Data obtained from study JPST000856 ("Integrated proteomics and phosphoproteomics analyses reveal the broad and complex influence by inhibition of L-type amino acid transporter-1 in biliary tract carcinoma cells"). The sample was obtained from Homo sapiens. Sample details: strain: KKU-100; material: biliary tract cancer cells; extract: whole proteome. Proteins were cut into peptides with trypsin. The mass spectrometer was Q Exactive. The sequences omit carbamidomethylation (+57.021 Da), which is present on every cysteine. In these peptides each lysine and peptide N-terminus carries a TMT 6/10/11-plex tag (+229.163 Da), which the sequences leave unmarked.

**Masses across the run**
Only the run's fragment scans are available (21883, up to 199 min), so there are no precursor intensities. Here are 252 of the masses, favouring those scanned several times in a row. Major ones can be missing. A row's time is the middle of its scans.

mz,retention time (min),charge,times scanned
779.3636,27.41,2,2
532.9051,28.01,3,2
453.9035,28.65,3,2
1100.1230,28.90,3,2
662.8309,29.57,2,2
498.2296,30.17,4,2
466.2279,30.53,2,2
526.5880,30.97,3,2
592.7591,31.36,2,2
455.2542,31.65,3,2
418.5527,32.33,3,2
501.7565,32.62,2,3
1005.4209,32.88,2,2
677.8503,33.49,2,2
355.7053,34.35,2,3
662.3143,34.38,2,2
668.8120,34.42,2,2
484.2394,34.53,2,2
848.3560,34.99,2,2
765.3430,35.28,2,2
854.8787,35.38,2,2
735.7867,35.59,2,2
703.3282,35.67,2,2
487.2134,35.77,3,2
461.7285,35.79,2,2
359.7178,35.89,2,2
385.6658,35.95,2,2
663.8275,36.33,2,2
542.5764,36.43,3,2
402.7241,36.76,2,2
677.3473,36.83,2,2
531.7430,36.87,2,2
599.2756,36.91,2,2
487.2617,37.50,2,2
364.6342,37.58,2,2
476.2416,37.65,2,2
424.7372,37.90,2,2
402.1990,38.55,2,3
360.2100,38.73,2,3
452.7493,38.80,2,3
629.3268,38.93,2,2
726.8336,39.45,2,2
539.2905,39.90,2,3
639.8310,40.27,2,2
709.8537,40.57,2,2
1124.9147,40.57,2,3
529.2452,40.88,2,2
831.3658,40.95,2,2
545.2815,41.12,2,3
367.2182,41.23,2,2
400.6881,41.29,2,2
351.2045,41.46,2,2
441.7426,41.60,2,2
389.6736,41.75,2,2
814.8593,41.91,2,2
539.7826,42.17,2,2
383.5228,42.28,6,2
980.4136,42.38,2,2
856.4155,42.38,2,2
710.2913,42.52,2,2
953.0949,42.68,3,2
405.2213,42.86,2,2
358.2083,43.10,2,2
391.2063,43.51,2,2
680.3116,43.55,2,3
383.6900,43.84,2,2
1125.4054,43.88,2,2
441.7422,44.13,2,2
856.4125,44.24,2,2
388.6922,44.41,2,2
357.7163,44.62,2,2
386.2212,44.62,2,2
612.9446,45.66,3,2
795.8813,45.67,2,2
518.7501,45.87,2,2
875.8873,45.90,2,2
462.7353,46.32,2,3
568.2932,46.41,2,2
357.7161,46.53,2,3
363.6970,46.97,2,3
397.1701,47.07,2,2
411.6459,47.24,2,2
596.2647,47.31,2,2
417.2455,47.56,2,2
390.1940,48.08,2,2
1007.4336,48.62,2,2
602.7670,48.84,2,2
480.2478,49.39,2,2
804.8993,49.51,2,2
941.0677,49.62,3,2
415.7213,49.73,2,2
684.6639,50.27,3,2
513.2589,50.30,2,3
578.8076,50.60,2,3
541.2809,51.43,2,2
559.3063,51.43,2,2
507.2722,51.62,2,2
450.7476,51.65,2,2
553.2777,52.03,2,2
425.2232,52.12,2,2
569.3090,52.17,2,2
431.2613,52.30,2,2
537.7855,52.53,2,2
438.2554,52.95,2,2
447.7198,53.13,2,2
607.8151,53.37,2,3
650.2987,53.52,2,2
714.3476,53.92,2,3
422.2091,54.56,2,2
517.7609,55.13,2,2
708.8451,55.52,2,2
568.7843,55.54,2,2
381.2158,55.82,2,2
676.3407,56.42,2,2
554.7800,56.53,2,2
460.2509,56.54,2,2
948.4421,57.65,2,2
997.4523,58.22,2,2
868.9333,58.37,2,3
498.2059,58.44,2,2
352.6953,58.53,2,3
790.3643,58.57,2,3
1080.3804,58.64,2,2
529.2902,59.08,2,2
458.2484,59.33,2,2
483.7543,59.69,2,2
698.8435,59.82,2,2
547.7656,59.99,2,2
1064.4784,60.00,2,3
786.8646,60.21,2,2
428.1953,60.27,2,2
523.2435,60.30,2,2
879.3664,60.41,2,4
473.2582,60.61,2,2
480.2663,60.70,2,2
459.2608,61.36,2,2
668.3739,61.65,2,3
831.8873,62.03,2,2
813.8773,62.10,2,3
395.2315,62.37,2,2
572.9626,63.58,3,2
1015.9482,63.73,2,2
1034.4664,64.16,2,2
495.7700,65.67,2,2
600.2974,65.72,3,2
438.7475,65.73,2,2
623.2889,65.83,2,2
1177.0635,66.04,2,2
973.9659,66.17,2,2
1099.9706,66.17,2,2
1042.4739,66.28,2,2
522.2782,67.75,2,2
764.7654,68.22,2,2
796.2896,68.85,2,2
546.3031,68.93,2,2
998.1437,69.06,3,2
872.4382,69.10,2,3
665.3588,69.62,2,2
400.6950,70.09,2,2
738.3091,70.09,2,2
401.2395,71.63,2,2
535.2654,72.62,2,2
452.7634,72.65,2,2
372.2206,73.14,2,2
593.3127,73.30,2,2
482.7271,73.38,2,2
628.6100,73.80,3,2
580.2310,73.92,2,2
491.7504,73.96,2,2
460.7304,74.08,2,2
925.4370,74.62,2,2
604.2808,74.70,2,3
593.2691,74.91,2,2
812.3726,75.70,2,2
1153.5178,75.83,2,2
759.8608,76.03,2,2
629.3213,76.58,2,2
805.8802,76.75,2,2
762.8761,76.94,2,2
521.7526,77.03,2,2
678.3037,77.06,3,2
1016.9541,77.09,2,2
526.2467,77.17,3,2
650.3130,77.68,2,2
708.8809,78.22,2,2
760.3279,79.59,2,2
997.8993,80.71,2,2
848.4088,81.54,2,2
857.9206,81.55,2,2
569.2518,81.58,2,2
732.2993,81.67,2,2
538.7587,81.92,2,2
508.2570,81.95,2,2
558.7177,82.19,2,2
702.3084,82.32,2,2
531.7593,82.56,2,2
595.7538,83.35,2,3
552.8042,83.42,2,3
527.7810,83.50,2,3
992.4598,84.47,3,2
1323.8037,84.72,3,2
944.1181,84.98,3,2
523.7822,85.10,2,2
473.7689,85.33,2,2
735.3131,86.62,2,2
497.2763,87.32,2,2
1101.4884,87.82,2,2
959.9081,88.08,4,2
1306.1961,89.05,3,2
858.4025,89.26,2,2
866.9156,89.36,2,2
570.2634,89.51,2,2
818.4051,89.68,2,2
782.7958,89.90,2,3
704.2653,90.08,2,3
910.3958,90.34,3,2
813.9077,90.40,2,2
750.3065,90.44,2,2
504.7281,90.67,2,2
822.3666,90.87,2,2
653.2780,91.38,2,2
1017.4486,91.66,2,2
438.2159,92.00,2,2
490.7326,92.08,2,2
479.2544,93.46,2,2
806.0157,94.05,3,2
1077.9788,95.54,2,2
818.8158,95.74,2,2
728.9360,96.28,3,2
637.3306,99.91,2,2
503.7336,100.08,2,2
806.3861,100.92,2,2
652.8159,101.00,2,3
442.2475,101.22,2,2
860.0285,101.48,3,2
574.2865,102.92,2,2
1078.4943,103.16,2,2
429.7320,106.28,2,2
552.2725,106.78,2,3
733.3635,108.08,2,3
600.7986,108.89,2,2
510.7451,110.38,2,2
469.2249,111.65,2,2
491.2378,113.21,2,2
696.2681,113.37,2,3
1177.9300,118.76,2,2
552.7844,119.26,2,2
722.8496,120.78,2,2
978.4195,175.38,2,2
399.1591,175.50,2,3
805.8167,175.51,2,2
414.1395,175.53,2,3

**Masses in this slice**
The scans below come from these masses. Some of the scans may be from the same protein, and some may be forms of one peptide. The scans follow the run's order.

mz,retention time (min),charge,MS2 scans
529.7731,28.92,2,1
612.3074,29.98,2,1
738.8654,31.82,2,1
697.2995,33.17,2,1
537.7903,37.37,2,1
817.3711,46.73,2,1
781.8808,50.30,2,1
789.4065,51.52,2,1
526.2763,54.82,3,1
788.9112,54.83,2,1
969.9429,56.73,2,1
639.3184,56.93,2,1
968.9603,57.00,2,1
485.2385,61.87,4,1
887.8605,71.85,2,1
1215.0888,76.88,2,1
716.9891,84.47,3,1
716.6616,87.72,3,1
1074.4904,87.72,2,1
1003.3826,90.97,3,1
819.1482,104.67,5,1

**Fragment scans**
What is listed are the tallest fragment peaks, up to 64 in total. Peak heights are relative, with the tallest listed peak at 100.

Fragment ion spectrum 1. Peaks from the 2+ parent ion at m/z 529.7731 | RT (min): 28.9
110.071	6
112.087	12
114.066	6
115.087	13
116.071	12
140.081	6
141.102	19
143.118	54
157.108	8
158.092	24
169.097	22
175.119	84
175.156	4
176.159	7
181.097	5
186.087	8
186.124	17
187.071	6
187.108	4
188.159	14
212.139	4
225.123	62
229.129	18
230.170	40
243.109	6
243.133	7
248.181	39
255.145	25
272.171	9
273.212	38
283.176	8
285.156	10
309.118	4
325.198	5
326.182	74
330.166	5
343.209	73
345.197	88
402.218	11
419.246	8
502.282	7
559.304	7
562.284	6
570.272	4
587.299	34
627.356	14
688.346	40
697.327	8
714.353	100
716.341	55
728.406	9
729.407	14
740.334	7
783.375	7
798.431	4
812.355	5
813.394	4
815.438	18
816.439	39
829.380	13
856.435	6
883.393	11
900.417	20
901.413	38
What it could be:
- N(deam)GQGEPAR (confidence 0.99)
Ions assigned: {"175.119": "y1 +R", "343.209": "y3 +PA", "714.353": "y7", "345.197": "b1 +N(deam)", "402.218": "b2 +G", "587.299": "b4 +QG", "716.341": "b5 +E", "813.394": "b6 +P", "157.108": "y1-H2O", "158.092": "y1-NH3", "229.129": "y2-NH3", "325.198": "y3-H2O", "326.182": "y3-NH3", "697.327": "y7-NH3", "570.272": "b4-NH3", "502.282": "a3", "559.304": "a4", "688.346": "a5", "141.102": "int(PA-CO)", "169.097": "int(PA)", "186.087": "int(GQ)", "187.071": "int(GE)", "243.109": "int(GQG)", "112.087": "imm. R-NH3", "230.170": "cleaved tag"}

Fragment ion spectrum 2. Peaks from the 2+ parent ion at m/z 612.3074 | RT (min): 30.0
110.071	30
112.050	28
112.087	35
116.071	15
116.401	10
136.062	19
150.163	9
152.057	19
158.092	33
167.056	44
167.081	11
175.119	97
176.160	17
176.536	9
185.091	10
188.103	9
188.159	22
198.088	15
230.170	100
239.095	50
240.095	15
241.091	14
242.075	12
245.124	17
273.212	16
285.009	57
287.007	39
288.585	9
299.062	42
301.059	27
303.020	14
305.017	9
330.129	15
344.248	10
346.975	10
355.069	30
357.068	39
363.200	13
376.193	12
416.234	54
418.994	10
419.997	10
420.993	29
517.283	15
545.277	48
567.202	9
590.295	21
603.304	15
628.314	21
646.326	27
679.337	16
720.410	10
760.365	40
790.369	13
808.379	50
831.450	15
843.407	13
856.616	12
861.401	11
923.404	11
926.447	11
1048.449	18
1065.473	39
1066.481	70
What it could be:
- ADETNTTSR (confidence 0.99)
Ions assigned: {"175.119": "y1 +R", "363.200": "y3 +TS", "679.337": "y6 +TNT", "808.379": "y7 +E", "923.404": "y8 +D", "416.234": "b2 +AD", "545.277": "b3 +E", "646.326": "b4 +T", "760.365": "b5 +N", "158.092": "y1-NH3", "245.124": "y2-NH3", "790.369": "y7-H2O", "628.314": "b4-H2O", "843.407": "b6-H2O", "273.212": "a1", "517.283": "a3", "603.304": "precursor-H2O 2+", "112.087": "imm. R-NH3", "230.170": "cleaved tag"}

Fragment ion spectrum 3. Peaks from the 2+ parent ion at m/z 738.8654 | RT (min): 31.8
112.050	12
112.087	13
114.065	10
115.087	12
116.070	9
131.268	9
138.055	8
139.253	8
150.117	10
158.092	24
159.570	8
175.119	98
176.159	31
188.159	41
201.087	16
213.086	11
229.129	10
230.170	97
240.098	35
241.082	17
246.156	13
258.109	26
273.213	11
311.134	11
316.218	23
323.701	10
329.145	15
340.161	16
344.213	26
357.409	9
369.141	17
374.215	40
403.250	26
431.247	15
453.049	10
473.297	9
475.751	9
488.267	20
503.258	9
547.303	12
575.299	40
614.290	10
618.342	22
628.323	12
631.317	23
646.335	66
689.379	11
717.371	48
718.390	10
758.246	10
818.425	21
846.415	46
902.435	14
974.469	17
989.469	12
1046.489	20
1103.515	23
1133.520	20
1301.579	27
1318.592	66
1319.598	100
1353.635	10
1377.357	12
What it could be:
- NSGSAAEQEQAR (confidence 0.99)
Ions assigned: {"175.119": "y1 +R", "246.156": "y2 +A", "374.215": "y3 +Q", "503.258": "y4 +E", "631.317": "y5 +Q", "902.435": "y8 +AAE", "989.469": "y9 +S", "1046.489": "y10 +G", "1133.520": "y11 +S", "344.213": "b1 +N", "431.247": "b2 +S", "488.267": "b3 +G", "575.299": "b4 +S", "646.335": "b5 +A", "717.371": "b6 +A", "846.415": "b7 +E", "974.469": "b8 +Q", "1103.515": "b9 +E", "158.092": "y1-NH3", "229.129": "y2-NH3", "614.290": "y5-NH3", "628.323": "b5-H2O", "316.218": "a1", "403.250": "a2", "547.303": "a4", "618.342": "a5", "689.379": "a6", "818.425": "a7", "201.087": "int(AE)", "240.098": "int(EQ-H2O)", "258.109": "int(EQ)", "311.134": "int(AEQ-H2O)", "329.145": "int(AEQ)", "112.087": "imm. R-NH3", "230.170": "cleaved tag"}

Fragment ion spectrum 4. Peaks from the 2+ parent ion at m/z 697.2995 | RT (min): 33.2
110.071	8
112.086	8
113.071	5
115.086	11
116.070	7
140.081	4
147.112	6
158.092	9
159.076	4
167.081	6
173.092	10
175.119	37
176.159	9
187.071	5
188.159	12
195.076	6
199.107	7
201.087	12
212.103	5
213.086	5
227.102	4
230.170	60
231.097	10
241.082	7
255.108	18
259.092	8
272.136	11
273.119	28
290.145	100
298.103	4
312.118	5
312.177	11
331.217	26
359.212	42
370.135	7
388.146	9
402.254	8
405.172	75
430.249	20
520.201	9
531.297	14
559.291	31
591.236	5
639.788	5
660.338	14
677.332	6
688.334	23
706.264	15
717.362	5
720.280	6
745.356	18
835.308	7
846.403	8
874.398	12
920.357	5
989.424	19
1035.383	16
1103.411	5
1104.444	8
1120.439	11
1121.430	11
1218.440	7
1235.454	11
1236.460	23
What it could be:
- EAEEGEDDRD (confidence 0.99)
Ions assigned: {"290.145": "y2 +RD", "405.172": "y3 +D", "520.201": "y4 +D", "706.264": "y6 +GE", "835.308": "y7 +E", "1035.383": "y9 +AE", "359.212": "b1 +E", "430.249": "b2 +A", "559.291": "b3 +E", "688.334": "b4 +E", "745.356": "b5 +G", "874.398": "b6 +E", "989.424": "b7 +D", "1104.444": "b8 +D", "272.136": "y2-H2O", "273.119": "y2-NH3", "388.146": "y3-NH3", "331.217": "a1", "402.254": "a2", "531.297": "a3", "660.338": "a4", "717.362": "a5", "846.403": "a6", "159.076": "int(EG-CO)", "173.092": "int(AE-CO)", "187.071": "int(EG)", "201.087": "int(AE)", "231.097": "int(EE-CO)", "241.082": "int(EE-H2O)", "259.092": "int(EE)", "112.086": "imm. R-NH3", "230.170": "cleaved tag"}

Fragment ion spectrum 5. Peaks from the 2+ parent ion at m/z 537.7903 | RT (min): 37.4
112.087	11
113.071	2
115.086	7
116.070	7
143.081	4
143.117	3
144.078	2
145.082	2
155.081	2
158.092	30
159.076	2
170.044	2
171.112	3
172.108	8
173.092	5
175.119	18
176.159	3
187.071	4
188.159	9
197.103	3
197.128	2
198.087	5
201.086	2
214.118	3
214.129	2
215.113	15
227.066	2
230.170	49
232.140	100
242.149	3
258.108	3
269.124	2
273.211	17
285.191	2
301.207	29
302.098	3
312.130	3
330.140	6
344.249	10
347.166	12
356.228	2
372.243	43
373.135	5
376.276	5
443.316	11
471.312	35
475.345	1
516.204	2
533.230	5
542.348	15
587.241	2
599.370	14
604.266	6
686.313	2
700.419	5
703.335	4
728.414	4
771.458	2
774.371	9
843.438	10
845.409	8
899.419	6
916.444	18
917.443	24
What it could be:
- AAVAGEDGR (confidence 0.99)
Ions assigned: {"175.119": "y1 +R", "232.140": "y2 +G", "347.166": "y3 +D", "533.230": "y5 +GE", "604.266": "y6 +A", "703.335": "y7 +V", "774.371": "y8 +A", "301.207": "b1 +A", "372.243": "b2 +A", "471.312": "b3 +V", "542.348": "b4 +A", "599.370": "b5 +G", "728.414": "b6 +E", "843.438": "b7 +D", "158.092": "y1-NH3", "214.129": "y2-H2O", "215.113": "y2-NH3", "330.140": "y3-NH3", "516.204": "y5-NH3", "587.241": "y6-NH3", "686.313": "y7-NH3", "273.211": "a1", "344.249": "a2", "443.316": "a3", "700.419": "a6", "143.117": "int(AV-CO)", "159.076": "int(GE-CO)", "171.112": "int(AV)", "187.071": "int(GE)", "242.149": "int(AVA)", "258.108": "int(AGE)", "302.098": "int(GED)", "373.135": "int(AGED)", "112.087": "imm. R-NH3", "230.170": "cleaved tag"}

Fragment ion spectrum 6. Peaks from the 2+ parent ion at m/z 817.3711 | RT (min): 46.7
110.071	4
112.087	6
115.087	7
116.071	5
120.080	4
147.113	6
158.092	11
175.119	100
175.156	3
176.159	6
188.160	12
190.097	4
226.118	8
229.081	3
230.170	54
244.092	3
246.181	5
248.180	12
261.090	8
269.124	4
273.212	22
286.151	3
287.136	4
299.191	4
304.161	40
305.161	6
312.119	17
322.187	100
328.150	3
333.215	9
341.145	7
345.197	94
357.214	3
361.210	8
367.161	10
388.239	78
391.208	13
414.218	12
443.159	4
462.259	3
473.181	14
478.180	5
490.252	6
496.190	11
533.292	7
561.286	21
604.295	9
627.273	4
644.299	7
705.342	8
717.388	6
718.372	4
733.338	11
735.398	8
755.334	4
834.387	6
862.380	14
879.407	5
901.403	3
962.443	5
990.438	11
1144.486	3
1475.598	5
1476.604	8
What it could be:
- MENEEQPQDER (confidence 0.99)
Ions assigned: {"175.119": "y1 +R", "304.161": "y2 +E", "644.299": "y5 +PQD", "901.403": "y7 +EQ", "1144.486": "y9 +NE", "361.210": "b1 +M", "490.252": "b2 +E", "604.295": "b3 +N", "733.338": "b4 +E", "862.380": "b5 +E", "990.438": "b6 +Q", "158.092": "y1-NH3", "286.151": "y2-H2O", "287.136": "y2-NH3", "627.273": "y5-NH3", "755.334": "y6-NH3", "333.215": "a1", "462.259": "a2", "705.342": "a4", "834.387": "a5", "962.443": "a6", "341.145": "int(PQD)", "112.087": "imm. R-NH3", "230.170": "cleaved tag"}

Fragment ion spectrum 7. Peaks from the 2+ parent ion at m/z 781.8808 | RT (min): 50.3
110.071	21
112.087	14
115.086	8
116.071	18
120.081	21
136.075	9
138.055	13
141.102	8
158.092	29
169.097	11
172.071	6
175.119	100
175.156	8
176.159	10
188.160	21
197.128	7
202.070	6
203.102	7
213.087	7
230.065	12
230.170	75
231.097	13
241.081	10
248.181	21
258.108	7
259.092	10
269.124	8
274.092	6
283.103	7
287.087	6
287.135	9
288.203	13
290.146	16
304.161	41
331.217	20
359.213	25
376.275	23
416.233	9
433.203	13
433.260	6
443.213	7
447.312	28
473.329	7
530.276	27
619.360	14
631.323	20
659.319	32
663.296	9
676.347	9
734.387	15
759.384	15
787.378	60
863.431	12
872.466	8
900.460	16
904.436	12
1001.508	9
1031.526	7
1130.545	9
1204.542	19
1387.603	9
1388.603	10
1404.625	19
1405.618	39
What it could be:
- EGNEQLTEEER (confidence 0.99)
Ions assigned: {"175.119": "y1 +R", "304.161": "y2 +E", "433.203": "y3 +E", "663.296": "y5 +TE", "904.436": "y7 +QL", "1204.542": "y10 +GNE", "359.213": "b1 +E", "416.233": "b2 +G", "530.276": "b3 +N", "659.319": "b4 +E", "787.378": "b5 +Q", "900.460": "b6 +L", "1001.508": "b7 +T", "1130.545": "b8 +E", "158.092": "y1-NH3", "287.135": "y2-NH3", "331.217": "a1", "631.323": "a4", "759.384": "a5", "872.466": "a6", "172.071": "int(GN)", "203.102": "int(TE-CO)", "213.087": "int(TE-H2O)", "231.097": "int(TE)", "241.081": "int(EE-H2O)", "258.108": "int(EQ)", "259.092": "int(EE)", "112.087": "imm. R-NH3", "230.170": "cleaved tag"}

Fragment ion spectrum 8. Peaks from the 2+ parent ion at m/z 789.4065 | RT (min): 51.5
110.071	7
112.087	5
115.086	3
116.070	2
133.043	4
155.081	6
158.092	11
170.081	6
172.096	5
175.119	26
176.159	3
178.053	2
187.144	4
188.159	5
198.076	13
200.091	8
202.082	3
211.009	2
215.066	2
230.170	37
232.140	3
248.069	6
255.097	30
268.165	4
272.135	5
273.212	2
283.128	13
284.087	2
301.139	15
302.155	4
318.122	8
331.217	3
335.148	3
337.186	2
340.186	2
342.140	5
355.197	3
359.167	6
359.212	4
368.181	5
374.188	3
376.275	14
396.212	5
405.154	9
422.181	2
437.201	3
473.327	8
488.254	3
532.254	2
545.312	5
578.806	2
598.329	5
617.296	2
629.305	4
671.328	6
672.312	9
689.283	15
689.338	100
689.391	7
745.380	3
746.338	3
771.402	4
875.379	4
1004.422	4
What it could be:
- EEEEEETPK (confidence 0.90)
Ions assigned: {"376.275": "y1 +K", "473.327": "y2 +P", "359.212": "b1 +E", "488.254": "b2 +E", "617.296": "b3 +E", "746.338": "b4 +E", "875.379": "b5 +E", "1004.422": "b6 +E", "331.217": "a1", "230.170": "cleaved tag"}

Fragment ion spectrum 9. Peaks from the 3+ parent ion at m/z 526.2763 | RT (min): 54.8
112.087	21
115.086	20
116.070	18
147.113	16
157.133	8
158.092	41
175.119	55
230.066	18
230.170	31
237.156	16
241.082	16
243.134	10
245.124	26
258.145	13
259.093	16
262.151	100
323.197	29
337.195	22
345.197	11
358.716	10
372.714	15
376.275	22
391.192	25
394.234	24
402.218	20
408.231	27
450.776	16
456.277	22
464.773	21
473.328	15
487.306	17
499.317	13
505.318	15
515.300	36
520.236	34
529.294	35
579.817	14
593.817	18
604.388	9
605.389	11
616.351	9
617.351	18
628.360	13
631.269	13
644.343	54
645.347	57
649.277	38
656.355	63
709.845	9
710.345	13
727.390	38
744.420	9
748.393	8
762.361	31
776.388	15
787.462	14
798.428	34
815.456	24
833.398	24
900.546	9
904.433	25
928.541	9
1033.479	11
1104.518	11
What it could be:
- SRAEAALEEESR (confidence 0.99)
Ions assigned: {"175.119": "y1 +R", "262.151": "y2 +S", "391.192": "y3 +E", "520.236": "y4 +E", "649.277": "y5 +E", "762.361": "y6 +L", "833.398": "y7 +A", "904.433": "y8 +A", "1033.479": "y9 +E", "1104.518": "y10 +A", "237.156": "b2 2+ +SR", "337.195": "b4 2+ +AE", "744.420": "b5 +A", "372.714": "b5 2+", "815.456": "b6 +A", "408.231": "b6 2+", "928.541": "b7 +L", "464.773": "b7 2+", "529.294": "b8 2+ +E", "593.817": "b9 2+ +E", "158.092": "y1-NH3", "245.124": "y2-NH3", "631.269": "y5-H2O", "456.277": "b2-NH3", "656.355": "b4-NH3", "727.390": "b5-NH3", "798.428": "b6-NH3", "787.462": "a6", "900.546": "a7", "241.082": "int(EE-H2O)", "243.134": "int(LE)", "259.093": "int(EE)", "112.087": "imm. R-NH3", "230.170": "cleaved tag"}

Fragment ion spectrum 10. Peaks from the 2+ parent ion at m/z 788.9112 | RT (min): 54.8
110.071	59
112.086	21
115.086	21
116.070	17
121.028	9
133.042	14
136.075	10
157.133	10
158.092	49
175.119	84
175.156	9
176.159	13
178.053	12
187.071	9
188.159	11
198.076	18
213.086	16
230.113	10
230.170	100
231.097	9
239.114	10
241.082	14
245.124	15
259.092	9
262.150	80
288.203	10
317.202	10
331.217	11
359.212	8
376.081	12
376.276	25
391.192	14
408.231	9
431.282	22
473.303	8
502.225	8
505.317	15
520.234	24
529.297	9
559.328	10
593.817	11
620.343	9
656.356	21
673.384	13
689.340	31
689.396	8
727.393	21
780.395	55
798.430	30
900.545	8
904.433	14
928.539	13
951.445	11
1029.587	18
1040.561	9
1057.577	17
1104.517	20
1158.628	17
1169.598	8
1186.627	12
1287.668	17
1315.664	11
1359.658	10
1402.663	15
The same neutral mass as scan 9, in a different charge state and at about the same time. Shared peaks include that scan's b8 2+, b9 2+, y1, y2, y3, y4, y8 and y10.
What it could be:
- SRAEAALEEESR (confidence 0.99)
Ions assigned: {"175.119": "y1 +R", "262.150": "y2 +S", "391.192": "y3 +E", "520.234": "y4 +E", "904.433": "y8", "1104.517": "y10 +AE", "317.202": "b1 +S", "473.303": "b2 +R", "673.384": "b4 +AE", "408.231": "b6 2+ +AA", "928.539": "b7 +L", "1057.577": "b8 +E", "529.297": "b8 2+", "1186.627": "b9 +E", "593.817": "b9 2+", "1315.664": "b10 +E", "158.092": "y1-NH3", "245.124": "y2-NH3", "502.225": "y4-H2O", "656.356": "b4-NH3", "727.393": "b5-NH3", "798.430": "b6-NH3", "1040.561": "b8-NH3", "1169.598": "b9-NH3", "900.545": "a7", "1029.587": "a8", "1158.628": "a9", "1287.668": "a10", "780.395": "precursor-NH3 2+", "231.097": "int(EE-CO)", "241.082": "int(EE-H2O)", "259.092": "int(EE)", "112.086": "imm. R-NH3", "230.170": "cleaved tag"}

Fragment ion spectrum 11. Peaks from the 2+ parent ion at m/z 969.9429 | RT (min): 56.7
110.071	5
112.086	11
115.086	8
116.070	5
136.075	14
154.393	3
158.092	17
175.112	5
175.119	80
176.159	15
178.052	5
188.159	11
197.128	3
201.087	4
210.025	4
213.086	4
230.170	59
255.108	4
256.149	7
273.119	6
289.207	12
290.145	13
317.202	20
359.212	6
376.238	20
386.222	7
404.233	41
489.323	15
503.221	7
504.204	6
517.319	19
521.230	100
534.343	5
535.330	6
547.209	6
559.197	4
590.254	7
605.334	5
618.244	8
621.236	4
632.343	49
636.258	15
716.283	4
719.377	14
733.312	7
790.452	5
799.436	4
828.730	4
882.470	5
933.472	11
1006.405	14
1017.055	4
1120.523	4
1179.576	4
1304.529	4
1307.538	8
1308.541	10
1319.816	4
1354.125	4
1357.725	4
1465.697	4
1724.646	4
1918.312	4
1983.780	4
What it could be:
- SSIN(deam)SVDGESPN(deam)GSSDR (confidence 0.99)
Ions assigned: {"175.119": "y1 +R", "290.145": "y2 +D", "521.230": "y5 +GSS", "636.258": "y6 +N(deam)", "733.312": "y7 +P", "1006.405": "y10 +GES", "1307.538": "y13 +SVD", "317.202": "b1 +S", "404.233": "b2 +S", "517.319": "b3 +I", "632.343": "b4 +N(deam)", "719.377": "b5 +S", "933.472": "b7 +VD", "158.092": "y1-NH3", "273.119": "y2-NH3", "503.221": "y5-H2O", "504.204": "y5-NH3", "618.244": "y6-H2O", "716.283": "y7-NH3", "386.222": "b2-H2O", "289.207": "a1", "376.238": "a2", "489.323": "a3", "213.086": "int(PN(deam))", "559.197": "int(PN(deam)GSSD)", "112.086": "imm. R-NH3", "230.170": "cleaved tag", "1308.541": "y13 isotope"}

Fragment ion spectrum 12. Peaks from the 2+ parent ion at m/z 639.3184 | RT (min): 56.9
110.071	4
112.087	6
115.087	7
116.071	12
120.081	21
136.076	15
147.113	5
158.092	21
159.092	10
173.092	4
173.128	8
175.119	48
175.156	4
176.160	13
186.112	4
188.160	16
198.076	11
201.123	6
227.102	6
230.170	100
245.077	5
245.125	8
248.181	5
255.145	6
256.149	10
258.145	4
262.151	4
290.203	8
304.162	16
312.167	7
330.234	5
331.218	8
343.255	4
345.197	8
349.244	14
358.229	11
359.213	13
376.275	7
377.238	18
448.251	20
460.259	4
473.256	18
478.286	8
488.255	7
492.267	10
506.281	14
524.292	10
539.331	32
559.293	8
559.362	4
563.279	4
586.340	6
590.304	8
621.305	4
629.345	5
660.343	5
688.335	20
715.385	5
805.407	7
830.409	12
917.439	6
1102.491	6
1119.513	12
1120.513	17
What it could be:
- EEAEWQTR (confidence 0.65)
- something unlisted (confidence 0.35)
Ions assigned: {"175.119": "y1 +R", "590.304": "y4 +WQT", "359.213": "b1 +E", "488.255": "b2 +E", "559.293": "b3 +A", "688.335": "b4 +E", "158.092": "y1-NH3", "331.218": "a1", "460.259": "a2", "660.343": "a4", "112.087": "imm. R-NH3", "159.092": "imm. W", "230.170": "cleaved tag"}

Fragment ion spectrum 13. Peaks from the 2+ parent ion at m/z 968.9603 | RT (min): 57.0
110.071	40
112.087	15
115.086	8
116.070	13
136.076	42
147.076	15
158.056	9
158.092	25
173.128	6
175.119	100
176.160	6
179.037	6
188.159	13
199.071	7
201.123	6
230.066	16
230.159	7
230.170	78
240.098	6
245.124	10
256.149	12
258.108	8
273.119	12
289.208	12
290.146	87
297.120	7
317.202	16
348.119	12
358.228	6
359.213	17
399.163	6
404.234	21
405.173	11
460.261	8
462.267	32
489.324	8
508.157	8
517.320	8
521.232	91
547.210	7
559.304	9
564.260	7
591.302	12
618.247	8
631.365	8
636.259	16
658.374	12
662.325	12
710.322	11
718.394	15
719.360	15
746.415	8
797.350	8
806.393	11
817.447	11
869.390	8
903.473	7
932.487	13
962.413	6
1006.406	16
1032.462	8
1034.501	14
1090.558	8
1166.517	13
Compared with scan 11, the neutral mass is about 1.97 Da lighter. Recurring here: that scan's b1, b2, b3, y1, y2 and y5.
What it could be:
- SSINSVDGESPNGSSDR (confidence 0.99)
Ions assigned: {"175.119": "y1 +R", "290.146": "y2 +D", "521.232": "y5 +GSS", "317.202": "b1 +S", "404.234": "b2 +S", "517.320": "b3 +I", "631.365": "b4 +N", "718.394": "b5 +S", "932.487": "b7 +VD", "158.092": "y1-NH3", "273.119": "y2-NH3", "618.247": "y6-NH3", "289.208": "a1", "489.324": "a3", "173.128": "int(SI-CO)", "201.123": "int(SI)", "112.087": "imm. R-NH3", "230.170": "cleaved tag"}

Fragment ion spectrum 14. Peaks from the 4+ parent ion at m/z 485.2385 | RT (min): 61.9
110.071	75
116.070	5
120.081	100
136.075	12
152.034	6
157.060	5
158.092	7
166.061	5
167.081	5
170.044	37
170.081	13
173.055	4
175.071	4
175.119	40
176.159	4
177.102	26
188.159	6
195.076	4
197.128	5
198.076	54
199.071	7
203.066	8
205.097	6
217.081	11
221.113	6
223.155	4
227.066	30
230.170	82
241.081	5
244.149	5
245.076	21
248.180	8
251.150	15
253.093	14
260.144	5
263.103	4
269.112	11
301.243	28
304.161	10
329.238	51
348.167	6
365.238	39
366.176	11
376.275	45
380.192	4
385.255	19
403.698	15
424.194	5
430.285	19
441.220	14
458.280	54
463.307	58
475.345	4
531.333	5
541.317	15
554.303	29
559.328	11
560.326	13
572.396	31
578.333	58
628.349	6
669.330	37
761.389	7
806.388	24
What it could be:
- VETSDEEIHDLHQ(deam)R (confidence 0.99)
Ions assigned: {"175.119": "y1 +R", "304.161": "y2 +Q(deam)", "441.220": "y3 +H", "221.113": "y3 2+", "554.303": "y4 +L", "669.330": "y5 +D", "806.388": "y6 +H", "403.698": "y6 2+", "329.238": "b1 +V", "458.280": "b2 +E", "559.328": "b3 +T", "761.389": "b5 +SD", "158.092": "y1-NH3", "424.194": "y3-NH3", "541.317": "b3-H2O", "628.349": "b4-H2O", "301.243": "a1", "430.285": "a2", "531.333": "a3", "366.176": "int(IHD)", "380.192": "int(EIH)", "110.071": "imm. H", "230.170": "cleaved tag"}

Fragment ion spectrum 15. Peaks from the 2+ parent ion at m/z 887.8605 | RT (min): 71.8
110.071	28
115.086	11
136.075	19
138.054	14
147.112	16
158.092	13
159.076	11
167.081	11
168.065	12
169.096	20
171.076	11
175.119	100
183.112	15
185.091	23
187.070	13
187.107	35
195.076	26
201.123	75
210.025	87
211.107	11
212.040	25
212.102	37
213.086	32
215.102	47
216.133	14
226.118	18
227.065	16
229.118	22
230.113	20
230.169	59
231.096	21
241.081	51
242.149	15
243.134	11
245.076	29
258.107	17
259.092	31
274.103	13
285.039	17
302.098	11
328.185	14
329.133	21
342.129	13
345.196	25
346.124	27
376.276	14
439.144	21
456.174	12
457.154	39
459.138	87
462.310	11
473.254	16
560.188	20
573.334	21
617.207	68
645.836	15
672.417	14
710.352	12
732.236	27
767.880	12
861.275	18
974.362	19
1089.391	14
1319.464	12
What it could be: unidentified

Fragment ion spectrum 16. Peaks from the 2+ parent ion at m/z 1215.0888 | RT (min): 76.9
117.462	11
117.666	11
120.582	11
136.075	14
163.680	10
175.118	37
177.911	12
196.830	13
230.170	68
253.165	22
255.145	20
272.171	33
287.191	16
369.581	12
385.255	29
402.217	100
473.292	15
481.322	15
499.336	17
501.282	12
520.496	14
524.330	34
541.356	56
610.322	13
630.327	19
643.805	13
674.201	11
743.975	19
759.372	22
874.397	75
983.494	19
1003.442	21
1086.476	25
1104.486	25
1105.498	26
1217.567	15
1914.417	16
What it could be:
- GDVEEDETIPDSEQDIRPR (confidence 0.98)
Ions assigned: {"175.118": "y1 +R", "272.171": "y2 +P", "541.356": "y4 +IR", "287.191": "b1 +G", "402.217": "b2 +D", "501.282": "b3 +V", "630.327": "b4 +E", "759.372": "b5 +E", "874.397": "b6 +D", "1003.442": "b7 +E", "1104.486": "b8 +T", "1217.567": "b9 +I", "255.145": "y2-NH3", "524.330": "y4-NH3", "983.494": "y8-NH3", "1086.476": "b8-H2O", "473.292": "a3", "230.170": "cleaved tag", "1105.498": "b8 isotope"}

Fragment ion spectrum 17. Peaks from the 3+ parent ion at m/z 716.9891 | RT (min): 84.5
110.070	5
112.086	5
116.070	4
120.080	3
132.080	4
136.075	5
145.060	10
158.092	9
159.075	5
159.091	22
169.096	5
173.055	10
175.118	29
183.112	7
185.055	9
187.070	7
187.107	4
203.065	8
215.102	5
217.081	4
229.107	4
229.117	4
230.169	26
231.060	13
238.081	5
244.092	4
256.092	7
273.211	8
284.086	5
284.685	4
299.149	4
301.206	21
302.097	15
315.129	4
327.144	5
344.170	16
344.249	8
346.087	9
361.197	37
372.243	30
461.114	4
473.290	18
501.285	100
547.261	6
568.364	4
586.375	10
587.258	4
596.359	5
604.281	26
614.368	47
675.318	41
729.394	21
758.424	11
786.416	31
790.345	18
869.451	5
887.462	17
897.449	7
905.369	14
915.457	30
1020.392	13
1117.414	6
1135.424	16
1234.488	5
What it could be:
- AAEIN(deam)GEVDDDDAGGEWR (confidence 0.99)
Ions assigned: {"175.118": "y1 +R", "361.197": "y2 +W", "547.261": "y4 +GE", "604.281": "y5 +G", "675.318": "y6 +A", "790.345": "y7 +D", "905.369": "y8 +D", "1020.392": "y9 +D", "1135.424": "y10 +D", "1234.488": "y11 +V", "301.206": "b1 +A", "372.243": "b2 +A", "501.285": "b3 +E", "614.368": "b4 +I", "729.394": "b5 +N(deam)", "786.416": "b6 +G", "915.457": "b7 +E", "158.092": "y1-NH3", "344.170": "y2-NH3", "587.258": "y5-NH3", "1117.414": "y10-H2O", "596.359": "b4-H2O", "897.449": "b7-H2O", "273.211": "a1", "344.249": "a2", "473.290": "a3", "586.375": "a4", "758.424": "a6", "887.462": "a7", "145.060": "int(N(deam)G-CO)", "159.075": "int(GE-CO)", "173.055": "int(N(deam)G)", "187.070": "int(GE)", "187.107": "int(VD-CO)", "203.065": "int(DD-CO)", "215.102": "int(VD)", "229.117": "int(IN(deam))", "231.060": "int(DD)", "244.092": "int(DAG)", "284.086": "int(N(deam)GE-H2O)", "302.097": "int(N(deam)GE)", "315.129": "int(AGGE)", "346.087": "int(DDD)", "461.114": "int(DDDD)", "112.086": "imm. R-NH3", "159.091": "imm. W", "230.169": "cleaved tag"}

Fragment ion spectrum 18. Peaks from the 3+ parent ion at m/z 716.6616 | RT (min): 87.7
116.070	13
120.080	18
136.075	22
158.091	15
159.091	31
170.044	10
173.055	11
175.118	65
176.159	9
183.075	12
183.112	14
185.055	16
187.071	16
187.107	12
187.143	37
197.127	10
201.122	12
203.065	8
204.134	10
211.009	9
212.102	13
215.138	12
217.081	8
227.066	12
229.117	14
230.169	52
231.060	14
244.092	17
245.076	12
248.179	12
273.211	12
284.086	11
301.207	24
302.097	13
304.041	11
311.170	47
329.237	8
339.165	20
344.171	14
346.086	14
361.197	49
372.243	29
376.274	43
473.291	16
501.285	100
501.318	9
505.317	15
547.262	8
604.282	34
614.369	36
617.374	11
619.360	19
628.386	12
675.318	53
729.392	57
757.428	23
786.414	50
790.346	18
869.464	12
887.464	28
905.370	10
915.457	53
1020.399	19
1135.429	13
Relative to scan 17, the neutral mass is about 0.98 Da lighter. The peaks in common include that scan's y2, y4, y5, y6, y7, y8, y9 and y10.
What it could be:
- AAEINGEVDDDDAGGEWR (confidence 0.99)
Ions assigned: {"175.118": "y1 +R", "361.197": "y2 +W", "547.262": "y4 +GE", "604.282": "y5 +G", "675.318": "y6 +A", "790.346": "y7 +D", "905.370": "y8 +D", "1020.399": "y9 +D", "1135.429": "y10 +D", "301.207": "b1 +A", "372.243": "b2 +A", "501.285": "b3 +E", "614.369": "b4 +I", "158.091": "y1-NH3", "344.171": "y2-NH3", "273.211": "a1", "473.291": "a3", "244.092": "int(DAG)", "302.097": "int(DDA)", "346.086": "int(DDD)", "159.091": "imm. W", "230.169": "cleaved tag"}

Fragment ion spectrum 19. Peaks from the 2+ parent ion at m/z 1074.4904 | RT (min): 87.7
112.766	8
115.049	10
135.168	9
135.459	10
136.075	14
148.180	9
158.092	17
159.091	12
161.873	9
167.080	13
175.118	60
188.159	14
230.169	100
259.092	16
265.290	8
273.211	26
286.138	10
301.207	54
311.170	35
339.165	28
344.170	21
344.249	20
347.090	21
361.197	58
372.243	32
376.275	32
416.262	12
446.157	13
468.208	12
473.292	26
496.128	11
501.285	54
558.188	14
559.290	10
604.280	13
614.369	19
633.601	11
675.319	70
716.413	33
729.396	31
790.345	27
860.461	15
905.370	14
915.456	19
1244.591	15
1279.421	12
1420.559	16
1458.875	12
The same neutral mass as scan 18, at another charge and at about the same time. Recurring here: that scan's b3, b4, y1, y2, y5, y6, y7 and y8.
What it could be:
- AAEINGEVDDDDAGGEWR (confidence 0.99)
Ions assigned: {"175.118": "y1 +R", "361.197": "y2 +W", "604.280": "y5 +GGE", "675.319": "y6 +A", "790.345": "y7 +D", "905.370": "y8 +D", "1420.559": "y13", "301.207": "b1 +A", "372.243": "b2 +A", "501.285": "b3 +E", "614.369": "b4 +I", "158.092": "y1-NH3", "344.170": "y2-NH3", "273.211": "a1", "344.249": "a2", "473.292": "a3", "115.049": "int(GG)", "286.138": "int(GEV)", "159.091": "imm. W", "230.169": "cleaved tag"}

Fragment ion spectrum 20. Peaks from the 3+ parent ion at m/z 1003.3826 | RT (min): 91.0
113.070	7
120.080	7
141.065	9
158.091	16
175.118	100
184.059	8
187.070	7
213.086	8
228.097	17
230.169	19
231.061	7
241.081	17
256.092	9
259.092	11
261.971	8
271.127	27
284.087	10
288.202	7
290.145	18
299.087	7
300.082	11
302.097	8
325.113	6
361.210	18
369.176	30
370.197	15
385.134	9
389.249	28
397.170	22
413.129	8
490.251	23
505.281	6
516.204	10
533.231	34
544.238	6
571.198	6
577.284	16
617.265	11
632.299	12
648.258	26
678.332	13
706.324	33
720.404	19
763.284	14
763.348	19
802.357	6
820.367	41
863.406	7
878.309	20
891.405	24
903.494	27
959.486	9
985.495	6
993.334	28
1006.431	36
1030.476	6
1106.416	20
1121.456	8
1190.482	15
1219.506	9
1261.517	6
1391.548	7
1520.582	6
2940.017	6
What it could be:
- MESEGGADDS(ph)AEEGDLLDDDDNEDR (confidence 0.99)
Ions assigned: {"175.118": "y1 +R", "290.145": "y2 +D", "533.231": "y4 +NE", "648.258": "y5 +D", "763.284": "y6 +D", "878.309": "y7 +D", "993.334": "y8 +D", "1106.416": "y9 +L", "1219.506": "y10 +L", "1391.548": "y12 +GD", "1520.582": "y13 +E", "361.210": "b1 +M", "490.251": "b2 +E", "577.284": "b3 +S", "706.324": "b4 +E", "763.348": "b5 +G", "820.367": "b6 +G", "891.405": "b7 +A", "1006.431": "b8 +D", "1121.456": "b9 +D", "158.091": "y1-NH3", "516.204": "y4-NH3", "802.357": "b6-H2O", "1190.482": "b10-H3PO4", "1261.517": "b11-H3PO4", "678.332": "a4", "863.406": "a7", "187.070": "int(EG)", "231.061": "int(DD)", "241.081": "int(EE-H2O)", "259.092": "int(EE)", "302.097": "int(ADD)", "230.169": "cleaved tag"}

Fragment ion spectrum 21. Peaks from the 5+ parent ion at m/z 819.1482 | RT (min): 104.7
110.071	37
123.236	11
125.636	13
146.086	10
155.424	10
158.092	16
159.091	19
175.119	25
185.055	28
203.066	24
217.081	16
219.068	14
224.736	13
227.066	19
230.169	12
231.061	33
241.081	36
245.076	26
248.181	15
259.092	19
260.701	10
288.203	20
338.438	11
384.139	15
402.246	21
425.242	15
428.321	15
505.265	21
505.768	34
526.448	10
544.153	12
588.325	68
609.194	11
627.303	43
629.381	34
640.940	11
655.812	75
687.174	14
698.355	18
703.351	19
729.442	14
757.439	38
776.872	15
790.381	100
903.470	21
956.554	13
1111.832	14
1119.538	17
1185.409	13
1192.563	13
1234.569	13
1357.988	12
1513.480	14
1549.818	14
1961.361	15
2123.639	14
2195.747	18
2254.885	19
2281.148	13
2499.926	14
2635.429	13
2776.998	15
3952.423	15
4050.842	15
What it could be:
- TVAQQHDEDGIEEEDDDDDEIDDDDTISDWNLR (confidence 0.90)
Ions assigned: {"175.119": "y1 +R", "288.203": "y2 +L", "402.246": "y3 +N", "588.325": "y4 +W", "703.351": "y5 +D", "790.381": "y6 +S", "903.470": "y7 +I", "1119.538": "y9 +DT", "1234.569": "y10 +D", "629.381": "b4", "757.439": "b5 +Q", "505.265": "b7 2+ +HD", "627.303": "b9 2+ +ED", "655.812": "b10 2+ +G", "776.872": "b12 2+ +IE", "158.092": "y1-NH3", "729.442": "a5", "185.055": "int(SD-H2O)", "203.066": "int(SD)", "217.081": "int(DT)", "227.066": "int(DE-H2O)", "231.061": "int(DD)", "241.081": "int(EE-H2O)", "245.076": "int(DE)", "259.092": "int(EE)", "110.071": "imm. H", "159.091": "imm. W", "230.169": "cleaved tag"}

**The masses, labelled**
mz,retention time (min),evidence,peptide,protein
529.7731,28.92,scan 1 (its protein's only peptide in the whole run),N(deam)GQGEPAR,PIN1 (rests on one peptide)
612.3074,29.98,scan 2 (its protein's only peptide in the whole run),ADETNTTSR,MAP7D3 (rests on one peptide)
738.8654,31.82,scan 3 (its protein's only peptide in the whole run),NSGSAAEQEQAR,CNNM1 (rests on one peptide)
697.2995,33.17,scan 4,EAEEGEDDRD,HNRNPC (or a close relative)
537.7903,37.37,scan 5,AAVAGEDGR,HNRNPC (or a close relative)
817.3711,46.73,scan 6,MENEEQPQDER,TCEAL4
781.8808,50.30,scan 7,EGNEQLTEEER,AFG2A
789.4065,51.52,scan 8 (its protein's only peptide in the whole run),EEEEEETPK,LIG1 (rests on one peptide)
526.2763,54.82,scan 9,SRAEAALEEESR,SMARCE1
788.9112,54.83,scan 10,SRAEAALEEESR,SMARCE1
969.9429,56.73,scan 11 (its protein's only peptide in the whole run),SSIN(deam)SVDGESPN(deam)GSSDR,TBC1D23 (rests on one peptide)
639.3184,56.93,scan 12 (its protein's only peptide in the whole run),EEAEWQTR (uncertain),"OSBPL2, if the peptide is right (rests on one peptide)"
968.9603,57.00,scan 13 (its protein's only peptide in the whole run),SSINSVDGESPNGSSDR,TBC1D23 (rests on one peptide)
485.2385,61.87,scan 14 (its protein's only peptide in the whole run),VETSDEEIHDLHQ(deam)R,EPHX1 (rests on one peptide)
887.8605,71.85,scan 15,no label,-
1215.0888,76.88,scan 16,GDVEEDETIPDSEQDIRPR,TNPO1
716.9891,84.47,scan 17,AAEIN(deam)GEVDDDDAGGEWR,MYO18A
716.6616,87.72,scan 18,AAEINGEVDDDDAGGEWR,MYO18A
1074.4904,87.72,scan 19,AAEINGEVDDDDAGGEWR,MYO18A
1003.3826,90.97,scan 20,MESEGGADDS(ph)AEEGDLLDDDDNEDR,HNRNPC
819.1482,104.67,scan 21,TVAQQHDEDGIEEEDDDDDEIDDDDTISDWNLR,TNPO1

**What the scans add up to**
- Scans 4, 5 and 20: 3 peptides of Heterogeneous nuclear ribonucleoproteins C1/C2 (HNRNPC, P07910). These scans cover residues 65-73, 251-275 and 289-298 of its 306 residues. 2 of the peptides could also come from a close relative.
- Scans 16 and 21: 2 peptides of Transportin-1 (TNPO1, Q92973). These scans cover residues 328-346 and 352-384 of its 898 residues.